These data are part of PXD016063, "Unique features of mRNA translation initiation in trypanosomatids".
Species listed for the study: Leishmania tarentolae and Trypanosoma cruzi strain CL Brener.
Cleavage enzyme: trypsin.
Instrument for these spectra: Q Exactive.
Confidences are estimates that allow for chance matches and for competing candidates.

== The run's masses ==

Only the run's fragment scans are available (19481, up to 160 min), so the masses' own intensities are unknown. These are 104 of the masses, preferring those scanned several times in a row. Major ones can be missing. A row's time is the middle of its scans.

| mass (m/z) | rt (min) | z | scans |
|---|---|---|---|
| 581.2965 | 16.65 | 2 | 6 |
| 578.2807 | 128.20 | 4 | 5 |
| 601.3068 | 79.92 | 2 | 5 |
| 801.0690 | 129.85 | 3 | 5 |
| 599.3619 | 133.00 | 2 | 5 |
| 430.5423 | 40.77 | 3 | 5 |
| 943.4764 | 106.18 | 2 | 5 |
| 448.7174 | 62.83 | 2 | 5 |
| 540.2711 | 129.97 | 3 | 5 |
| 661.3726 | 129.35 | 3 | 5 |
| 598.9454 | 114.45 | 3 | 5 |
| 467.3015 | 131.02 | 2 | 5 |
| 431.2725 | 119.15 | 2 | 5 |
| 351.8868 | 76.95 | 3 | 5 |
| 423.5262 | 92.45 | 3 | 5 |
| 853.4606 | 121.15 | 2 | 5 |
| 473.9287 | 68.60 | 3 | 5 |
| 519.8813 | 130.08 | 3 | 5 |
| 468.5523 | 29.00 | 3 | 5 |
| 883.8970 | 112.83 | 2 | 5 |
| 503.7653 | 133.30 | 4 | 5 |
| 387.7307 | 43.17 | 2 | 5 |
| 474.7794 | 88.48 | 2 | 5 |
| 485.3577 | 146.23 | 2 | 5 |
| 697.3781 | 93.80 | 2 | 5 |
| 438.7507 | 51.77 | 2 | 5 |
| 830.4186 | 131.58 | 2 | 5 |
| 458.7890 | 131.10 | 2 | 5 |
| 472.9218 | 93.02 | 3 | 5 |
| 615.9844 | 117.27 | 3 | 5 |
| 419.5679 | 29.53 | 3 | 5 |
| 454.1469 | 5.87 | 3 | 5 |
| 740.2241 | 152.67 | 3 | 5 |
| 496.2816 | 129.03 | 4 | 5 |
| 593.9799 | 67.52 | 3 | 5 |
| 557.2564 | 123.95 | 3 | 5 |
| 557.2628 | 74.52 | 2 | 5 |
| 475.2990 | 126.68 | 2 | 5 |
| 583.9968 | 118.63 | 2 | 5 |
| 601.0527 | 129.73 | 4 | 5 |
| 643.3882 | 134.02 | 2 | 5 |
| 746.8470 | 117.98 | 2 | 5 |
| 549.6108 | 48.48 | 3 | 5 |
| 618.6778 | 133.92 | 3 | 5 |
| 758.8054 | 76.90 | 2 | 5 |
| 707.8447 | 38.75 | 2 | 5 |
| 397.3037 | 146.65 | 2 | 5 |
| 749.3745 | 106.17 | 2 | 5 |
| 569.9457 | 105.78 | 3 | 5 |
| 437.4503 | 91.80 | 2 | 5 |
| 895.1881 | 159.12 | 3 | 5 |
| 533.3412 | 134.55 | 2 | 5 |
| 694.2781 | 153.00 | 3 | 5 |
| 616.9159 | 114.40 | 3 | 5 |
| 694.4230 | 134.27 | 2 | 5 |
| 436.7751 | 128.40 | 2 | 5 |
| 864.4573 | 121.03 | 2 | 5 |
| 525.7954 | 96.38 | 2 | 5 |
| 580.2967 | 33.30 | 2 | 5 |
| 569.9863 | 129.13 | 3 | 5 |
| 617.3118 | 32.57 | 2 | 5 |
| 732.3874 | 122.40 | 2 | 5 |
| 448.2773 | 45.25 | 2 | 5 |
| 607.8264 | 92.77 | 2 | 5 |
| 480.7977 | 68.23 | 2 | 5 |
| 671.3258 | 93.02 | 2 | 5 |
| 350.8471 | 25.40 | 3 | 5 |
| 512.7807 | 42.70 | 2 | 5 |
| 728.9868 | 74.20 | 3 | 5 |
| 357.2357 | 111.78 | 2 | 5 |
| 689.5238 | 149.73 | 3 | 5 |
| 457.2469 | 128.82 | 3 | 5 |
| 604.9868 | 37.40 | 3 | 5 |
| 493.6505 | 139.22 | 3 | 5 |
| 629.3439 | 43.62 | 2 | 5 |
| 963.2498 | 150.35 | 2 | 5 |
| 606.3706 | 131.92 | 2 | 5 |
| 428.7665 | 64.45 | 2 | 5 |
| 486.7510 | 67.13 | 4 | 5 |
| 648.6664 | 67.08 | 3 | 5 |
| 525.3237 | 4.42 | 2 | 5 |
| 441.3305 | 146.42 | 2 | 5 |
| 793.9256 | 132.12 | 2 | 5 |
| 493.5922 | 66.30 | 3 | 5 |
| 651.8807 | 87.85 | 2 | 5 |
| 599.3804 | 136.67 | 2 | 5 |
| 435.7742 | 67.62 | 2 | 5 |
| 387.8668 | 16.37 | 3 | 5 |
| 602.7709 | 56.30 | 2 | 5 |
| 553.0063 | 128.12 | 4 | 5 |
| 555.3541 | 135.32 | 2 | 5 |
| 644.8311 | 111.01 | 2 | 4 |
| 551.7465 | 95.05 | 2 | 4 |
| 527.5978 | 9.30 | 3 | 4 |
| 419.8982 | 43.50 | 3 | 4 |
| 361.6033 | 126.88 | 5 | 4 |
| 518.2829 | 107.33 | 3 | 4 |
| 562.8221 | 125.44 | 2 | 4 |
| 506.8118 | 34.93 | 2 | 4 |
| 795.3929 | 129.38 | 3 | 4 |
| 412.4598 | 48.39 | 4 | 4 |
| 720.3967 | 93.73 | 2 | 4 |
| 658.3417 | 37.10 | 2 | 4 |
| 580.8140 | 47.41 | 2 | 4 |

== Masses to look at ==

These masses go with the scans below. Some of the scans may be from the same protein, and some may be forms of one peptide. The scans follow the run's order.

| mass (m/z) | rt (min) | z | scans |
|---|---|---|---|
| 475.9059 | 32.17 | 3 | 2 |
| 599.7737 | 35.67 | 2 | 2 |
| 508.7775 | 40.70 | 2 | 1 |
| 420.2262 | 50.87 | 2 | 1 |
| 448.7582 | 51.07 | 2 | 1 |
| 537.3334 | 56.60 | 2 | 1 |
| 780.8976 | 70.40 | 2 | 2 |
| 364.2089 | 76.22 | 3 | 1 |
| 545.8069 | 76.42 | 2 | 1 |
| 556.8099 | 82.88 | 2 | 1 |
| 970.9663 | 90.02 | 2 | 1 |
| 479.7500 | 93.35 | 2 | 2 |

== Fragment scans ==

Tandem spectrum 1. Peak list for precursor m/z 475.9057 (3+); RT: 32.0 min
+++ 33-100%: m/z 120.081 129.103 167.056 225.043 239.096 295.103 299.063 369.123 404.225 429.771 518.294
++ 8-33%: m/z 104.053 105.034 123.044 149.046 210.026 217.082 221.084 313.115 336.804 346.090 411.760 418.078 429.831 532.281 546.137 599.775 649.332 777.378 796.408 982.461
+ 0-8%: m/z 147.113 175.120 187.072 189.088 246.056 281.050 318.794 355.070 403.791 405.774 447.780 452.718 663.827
Explained peaks:
| m/z | ion |
|---|---|
| 147.113 | y1 |
| 518.294 | y5 |
| 649.332 | y6 |
| 796.408 | y7 |
| 982.461 | y9 |
| 599.775 | y11(2+) |
| 663.827 | y12(2+) |
| 777.378 | b7 |
| 129.103 | y1-H2O |
| 104.053 | imm M |
| 120.081 | imm F |
Sequences that fit: {"VKSEGEFMGDKAK": "99%"}

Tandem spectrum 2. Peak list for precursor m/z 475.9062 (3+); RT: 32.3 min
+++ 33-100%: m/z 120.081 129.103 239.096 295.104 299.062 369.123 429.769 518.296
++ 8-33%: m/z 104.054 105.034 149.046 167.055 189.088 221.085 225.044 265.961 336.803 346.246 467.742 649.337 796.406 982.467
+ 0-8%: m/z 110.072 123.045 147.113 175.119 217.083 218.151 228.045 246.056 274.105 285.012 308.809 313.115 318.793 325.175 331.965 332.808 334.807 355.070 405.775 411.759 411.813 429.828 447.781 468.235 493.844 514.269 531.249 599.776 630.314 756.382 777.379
The same precursor as scan 1 and at about the same time. The peaks in common include that scan's b7, y1, y5, y6, y7, y9 and y11(2+).
Explained peaks:
| m/z | ion |
|---|---|
| 147.113 | y1 |
| 218.151 | y2 |
| 346.246 | y3 |
| 518.296 | y5 |
| 649.337 | y6 |
| 325.175 | y6(2+) |
| 796.406 | y7 |
| 982.467 | y9 |
| 599.776 | y11(2+) |
| 630.314 | b6 |
| 777.379 | b7 |
| 129.103 | y1-H2O |
| 274.105 | internal SEG |
| 104.054 | imm M |
| 120.081 | imm F |
Sequences that fit: {"VKSEGEFMGDKAK": "99%"}

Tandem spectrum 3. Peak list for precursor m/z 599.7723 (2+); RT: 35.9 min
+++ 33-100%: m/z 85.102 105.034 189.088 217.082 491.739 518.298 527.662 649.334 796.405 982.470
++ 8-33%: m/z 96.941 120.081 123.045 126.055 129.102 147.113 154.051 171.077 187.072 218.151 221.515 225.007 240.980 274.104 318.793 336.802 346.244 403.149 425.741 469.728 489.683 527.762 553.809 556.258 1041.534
Relative to scan 1, this peptide measures about 227.17 Da lighter. Recurring here: scan 1's y1, y5, y6, y7 and y9.
Explained peaks:
| m/z | ion |
|---|---|
| 147.113 | y1 |
| 218.151 | y2 |
| 346.244 | y3 |
| 518.298 | y5 |
| 649.334 | y6 |
| 796.405 | y7 |
| 982.470 | y9 |
| 491.739 | y9(2+) |
| 556.258 | y10(2+) |
| 217.082 | b2 |
| 274.104 | b3 |
| 403.149 | b4 |
| 129.102 | y1-H2O |
| 189.088 | a2 |
| 187.072 | internal EG |
| 120.081 | imm F |
Sequences that fit: {"SEGEFMGDKAK": "99%"}

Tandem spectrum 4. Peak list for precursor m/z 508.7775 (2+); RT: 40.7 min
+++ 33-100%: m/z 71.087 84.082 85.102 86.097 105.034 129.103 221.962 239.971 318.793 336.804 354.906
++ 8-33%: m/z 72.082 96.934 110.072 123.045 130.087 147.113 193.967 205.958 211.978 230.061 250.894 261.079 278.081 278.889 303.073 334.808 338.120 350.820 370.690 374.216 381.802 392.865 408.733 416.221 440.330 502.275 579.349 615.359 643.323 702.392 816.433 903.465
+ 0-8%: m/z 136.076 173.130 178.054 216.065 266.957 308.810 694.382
Explained peaks:
| m/z | ion |
|---|---|
| 374.216 | y4 |
| 502.275 | y5 |
| 615.359 | y6 |
| 702.392 | y7 |
| 816.433 | y8 |
| 903.465 | y9 |
| 173.130 | a2 |
| 86.097 | imm L/I |
Sequences that fit: {"LSNSLQAAGR": "90%"}

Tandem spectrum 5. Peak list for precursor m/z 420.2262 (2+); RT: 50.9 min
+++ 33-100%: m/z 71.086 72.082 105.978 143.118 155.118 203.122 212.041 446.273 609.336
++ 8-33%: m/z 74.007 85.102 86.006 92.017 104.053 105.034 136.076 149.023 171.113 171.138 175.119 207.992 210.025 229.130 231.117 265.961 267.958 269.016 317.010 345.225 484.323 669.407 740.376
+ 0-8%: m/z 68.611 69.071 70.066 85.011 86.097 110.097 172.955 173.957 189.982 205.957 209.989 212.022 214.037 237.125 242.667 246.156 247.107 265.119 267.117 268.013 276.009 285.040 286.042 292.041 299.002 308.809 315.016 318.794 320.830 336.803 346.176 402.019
Explained peaks:
| m/z | ion |
|---|---|
| 175.119 | y1 |
| 246.156 | y2 |
| 345.225 | y3 |
| 446.273 | y4 |
| 609.336 | y5 |
| 740.376 | y6 |
| 231.117 | b2 |
| 229.130 | y2-NH3 |
| 203.122 | a2 |
| 72.082 | imm V |
| 104.053 | imm M |
| 136.076 | imm Y |
Sequences that fit: {"VMYTVAR": "99%"}

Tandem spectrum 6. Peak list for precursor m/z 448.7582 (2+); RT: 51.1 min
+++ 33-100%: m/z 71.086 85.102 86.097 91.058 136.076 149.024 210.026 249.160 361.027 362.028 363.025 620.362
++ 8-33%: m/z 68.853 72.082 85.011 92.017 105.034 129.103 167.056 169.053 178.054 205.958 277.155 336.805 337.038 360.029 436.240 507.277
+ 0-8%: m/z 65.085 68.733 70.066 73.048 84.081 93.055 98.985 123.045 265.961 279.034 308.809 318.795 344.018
Explained peaks:
| m/z | ion |
|---|---|
| 436.240 | y4 |
| 507.277 | y5 |
| 620.362 | y6 |
| 277.155 | b2 |
| 129.103 | y1-H2O |
| 249.160 | a2 |
| 84.081 | imm K-NH3 |
| 86.097 | imm L/I |
| 136.076 | imm Y |
Sequences that fit: {"YIIATSTK": "90%"}

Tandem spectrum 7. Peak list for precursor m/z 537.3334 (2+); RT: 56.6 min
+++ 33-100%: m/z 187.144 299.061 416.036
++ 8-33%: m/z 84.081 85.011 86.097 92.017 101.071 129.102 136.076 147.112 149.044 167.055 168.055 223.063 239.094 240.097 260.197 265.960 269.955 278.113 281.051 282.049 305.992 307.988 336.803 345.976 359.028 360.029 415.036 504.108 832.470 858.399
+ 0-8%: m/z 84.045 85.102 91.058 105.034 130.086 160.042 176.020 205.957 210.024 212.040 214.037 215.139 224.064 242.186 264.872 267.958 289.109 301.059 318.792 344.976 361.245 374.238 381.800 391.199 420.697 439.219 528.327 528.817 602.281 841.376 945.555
Explained peaks:
| m/z | ion |
|---|---|
| 147.112 | y1 |
| 260.197 | y2 |
| 361.245 | y3 |
| 832.470 | y7 |
| 945.555 | y8 |
| 242.186 | b2 |
| 129.102 | y1-H2O |
| 130.086 | y1-NH3 |
| 528.327 | parent-H2O(2+) |
| 528.817 | parent-NH3(2+) |
| 84.045 | imm E-H2O |
| 84.081 | imm K-NH3 |
| 86.097 | imm L/I |
| 101.071 | imm Q |
Sequences that fit: {"KLTEQITLK": "90%"}

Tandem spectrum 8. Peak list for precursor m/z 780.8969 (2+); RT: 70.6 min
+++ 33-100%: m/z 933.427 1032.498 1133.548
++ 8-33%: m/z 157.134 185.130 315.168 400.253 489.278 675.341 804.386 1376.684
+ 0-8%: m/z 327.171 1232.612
Explained peaks:
| m/z | ion |
|---|---|
| 489.278 | y4 |
| 675.341 | y6 |
| 804.386 | y7 |
| 933.427 | y8 |
| 1032.498 | y9 |
| 1133.548 | y10 |
| 1232.612 | y11 |
| 185.130 | b2 |
| 157.134 | a2 |
| 315.168 | internal VQS |
Sequences that fit: {"IASGVTVEEADVQSR": "99%"}

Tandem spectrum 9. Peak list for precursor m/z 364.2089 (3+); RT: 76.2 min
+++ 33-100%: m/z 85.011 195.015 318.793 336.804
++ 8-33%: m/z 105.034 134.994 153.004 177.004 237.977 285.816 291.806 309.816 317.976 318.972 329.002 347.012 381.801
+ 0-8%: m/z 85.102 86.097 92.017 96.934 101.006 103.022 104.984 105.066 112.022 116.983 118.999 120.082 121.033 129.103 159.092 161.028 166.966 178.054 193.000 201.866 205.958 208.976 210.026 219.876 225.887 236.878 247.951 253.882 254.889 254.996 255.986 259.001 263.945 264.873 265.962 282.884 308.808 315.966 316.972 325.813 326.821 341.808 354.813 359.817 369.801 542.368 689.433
Explained peaks:
| m/z | ion |
|---|---|
| 542.368 | y5 |
| 689.433 | y6 |
| 129.103 | y1-H2O |
| 86.097 | imm L/I |
| 120.082 | imm F |
| 159.092 | imm W |
Sequences that fit: {"SQWFGPLKK": "75%"}

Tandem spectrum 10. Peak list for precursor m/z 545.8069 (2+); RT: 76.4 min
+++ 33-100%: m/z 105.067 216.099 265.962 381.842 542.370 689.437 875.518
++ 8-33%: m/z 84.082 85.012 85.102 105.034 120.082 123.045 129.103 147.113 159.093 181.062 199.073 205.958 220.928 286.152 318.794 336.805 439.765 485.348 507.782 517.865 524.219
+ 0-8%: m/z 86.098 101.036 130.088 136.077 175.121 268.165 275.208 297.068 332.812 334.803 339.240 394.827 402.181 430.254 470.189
Explained peaks:
| m/z | ion |
|---|---|
| 147.113 | y1 |
| 275.208 | y2 |
| 485.348 | y4 |
| 542.370 | y5 |
| 689.437 | y6 |
| 875.518 | y7 |
| 216.099 | b2 |
| 402.181 | b3 |
| 129.103 | y1-H2O |
| 130.088 | y1-NH3 |
| 199.073 | b2-NH3 |
| 268.165 | internal GPL |
| 339.240 | internal PLK |
| 84.082 | imm K-NH3 |
| 86.098 | imm L/I |
| 120.082 | imm F |
| 159.093 | imm W |
Sequences that fit: {"SQWFGPLKK": "99%"}

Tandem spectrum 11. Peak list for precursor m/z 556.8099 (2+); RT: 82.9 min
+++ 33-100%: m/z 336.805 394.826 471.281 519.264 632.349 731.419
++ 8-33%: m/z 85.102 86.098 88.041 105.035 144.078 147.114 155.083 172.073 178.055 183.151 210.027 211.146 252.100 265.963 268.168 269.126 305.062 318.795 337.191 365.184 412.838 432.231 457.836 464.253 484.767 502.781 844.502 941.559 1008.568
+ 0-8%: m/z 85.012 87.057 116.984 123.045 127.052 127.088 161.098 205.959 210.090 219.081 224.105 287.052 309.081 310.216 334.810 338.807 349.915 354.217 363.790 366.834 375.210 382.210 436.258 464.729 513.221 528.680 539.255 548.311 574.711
Explained peaks:
| m/z | ion |
|---|---|
| 147.114 | y1 |
| 375.210 | y3 |
| 432.231 | y4 |
| 519.264 | y5 |
| 632.349 | y6 |
| 731.419 | y7 |
| 844.502 | y8 |
| 941.559 | y9 |
| 471.281 | y9(2+) |
| 172.073 | b2 |
| 269.126 | b3 |
| 382.210 | b4 |
| 252.100 | b3-NH3 |
| 365.184 | b4-NH3 |
| 464.253 | b5-NH3 |
| 87.057 | a1 |
| 144.078 | a2 |
| 354.217 | a4 |
| 127.088 | internal GP-CO |
| 155.083 | internal GP |
| 183.151 | internal PL-CO |
| 211.146 | internal PL |
| 268.168 | internal GPL |
| 310.216 | internal PLV |
| 86.098 | imm L/I |
Sequences that fit: {"NGPLVISGPMK": "99%"}

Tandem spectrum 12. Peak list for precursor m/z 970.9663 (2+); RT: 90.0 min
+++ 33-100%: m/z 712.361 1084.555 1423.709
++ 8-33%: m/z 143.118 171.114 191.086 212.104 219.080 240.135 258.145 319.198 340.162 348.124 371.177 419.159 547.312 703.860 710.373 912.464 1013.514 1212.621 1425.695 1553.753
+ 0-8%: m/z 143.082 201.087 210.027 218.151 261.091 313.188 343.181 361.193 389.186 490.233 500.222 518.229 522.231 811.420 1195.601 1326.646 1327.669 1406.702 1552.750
Explained peaks:
| m/z | ion |
|---|---|
| 218.151 | y2 |
| 319.198 | y3 |
| 547.312 | y5 |
| 710.373 | y6 |
| 811.420 | y7 |
| 912.464 | y8 |
| 1013.514 | y9 |
| 1084.555 | y10 |
| 1212.621 | y11 |
| 1326.646 | y12 |
| 1423.709 | y13 |
| 712.361 | y13(2+) |
| 1552.750 | y14 |
| 171.114 | b2 |
| 258.145 | b3 |
| 389.186 | b4 |
| 518.229 | b5 |
| 1195.601 | y11-NH3 |
| 1406.702 | y13-NH3 |
| 240.135 | b3-H2O |
| 371.177 | b4-H2O |
| 500.222 | b5-H2O |
| 143.118 | a2 |
| 361.193 | a4 |
| 490.233 | a5 |
| 191.086 | internal SM-CO |
| 212.104 | internal PN |
| 219.080 | internal SM |
| 261.091 | internal ME |
| 340.162 | internal PNQ |
| 348.124 | internal SME |
| 1553.753 | y14 M+1 |
Sequences that fit: {"AVSMEPNQATTTYDLTAK": "99%"}

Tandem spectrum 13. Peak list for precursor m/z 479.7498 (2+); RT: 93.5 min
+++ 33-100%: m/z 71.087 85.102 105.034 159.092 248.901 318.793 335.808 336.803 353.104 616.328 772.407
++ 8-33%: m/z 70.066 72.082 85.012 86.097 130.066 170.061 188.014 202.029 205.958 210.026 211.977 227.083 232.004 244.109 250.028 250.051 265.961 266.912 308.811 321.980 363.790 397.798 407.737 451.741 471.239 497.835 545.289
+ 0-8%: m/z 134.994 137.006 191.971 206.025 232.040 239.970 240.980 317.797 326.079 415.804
Explained peaks:
| m/z | ion |
|---|---|
| 545.289 | y4 |
| 616.328 | y5 |
| 772.407 | y7 |
| 244.109 | b2 |
| 471.239 | parent-NH3(2+) |
| 70.066 | imm P |
| 72.082 | imm V |
| 86.097 | imm L/I |
| 159.092 | imm W |
Sequences that fit: {"WGVAC[Carbamidomethyl]LPR": "99%"}

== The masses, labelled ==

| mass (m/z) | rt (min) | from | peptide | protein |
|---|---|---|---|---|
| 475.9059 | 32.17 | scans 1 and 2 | VKSEGEFMGDKAK | 60S ribosomal protein L6, putative (Q4CVH3) |
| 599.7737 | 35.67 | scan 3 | SEGEFMGDKAK | 60S ribosomal protein L6, putative (Q4CVH3) |
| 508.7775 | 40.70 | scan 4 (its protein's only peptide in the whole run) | LSNSLQAAGR | Proteasome regulatory non-ATPase subunit, putative (Q4D9Z1) (rests on one peptide) |
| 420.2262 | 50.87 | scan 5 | VMYTVAR | Ribosomal protein L3, putative (Q4DJX1) |
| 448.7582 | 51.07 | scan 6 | YIIATSTK | 60S ribosomal protein L6, putative (Q4CVH3) |
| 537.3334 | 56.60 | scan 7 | KLTEQITLK | Ribosomal protein L3, putative (Q4DJX1) |
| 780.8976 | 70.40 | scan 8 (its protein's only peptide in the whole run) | IASGVTVEEADVQSR | A-kinase anchor protein 7-like phosphoesterase domain-containing protein (Q4DBB7) (rests on one peptide) |
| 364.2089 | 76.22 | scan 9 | SQWFGPLKK (uncertain) | Ribosomal protein L3, putative (Q4DJX1), if the peptide is right |
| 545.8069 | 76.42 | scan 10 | SQWFGPLKK | Ribosomal protein L3, putative (Q4DJX1) |
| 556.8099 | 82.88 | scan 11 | NGPLVISGPMK | 60S ribosomal protein L6, putative (Q4CVH3) |
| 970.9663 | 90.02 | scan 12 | AVSMEPNQATTTYDLTAK | Ribosomal protein L3, putative (Q4DJX1) |
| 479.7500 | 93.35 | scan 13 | WGVAC[Carbamidomethyl]LPR | Ribosomal protein L3, putative (Q4DJX1) |

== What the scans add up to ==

- Scans 1, 2, 3, 6 and 11: 4 peptides of 60S ribosomal protein L6, putative (Tc00.1047053505843.20, Q4CVH3, Trypanosoma cruzi). These scans cover residues 58-68, 81-88 and 113-125 of its 193 residues.
- Scans 5, 7, 10, 12 and 13: 5 peptides of Ribosomal protein L3, putative (Tc00.1047053510879.110, Q4DJX1, Trypanosoma cruzi). These scans cover residues 238-245, 265-271, 293-310, 356-364 and 384-392 of its 428 residues. Scan 9 may belong here too.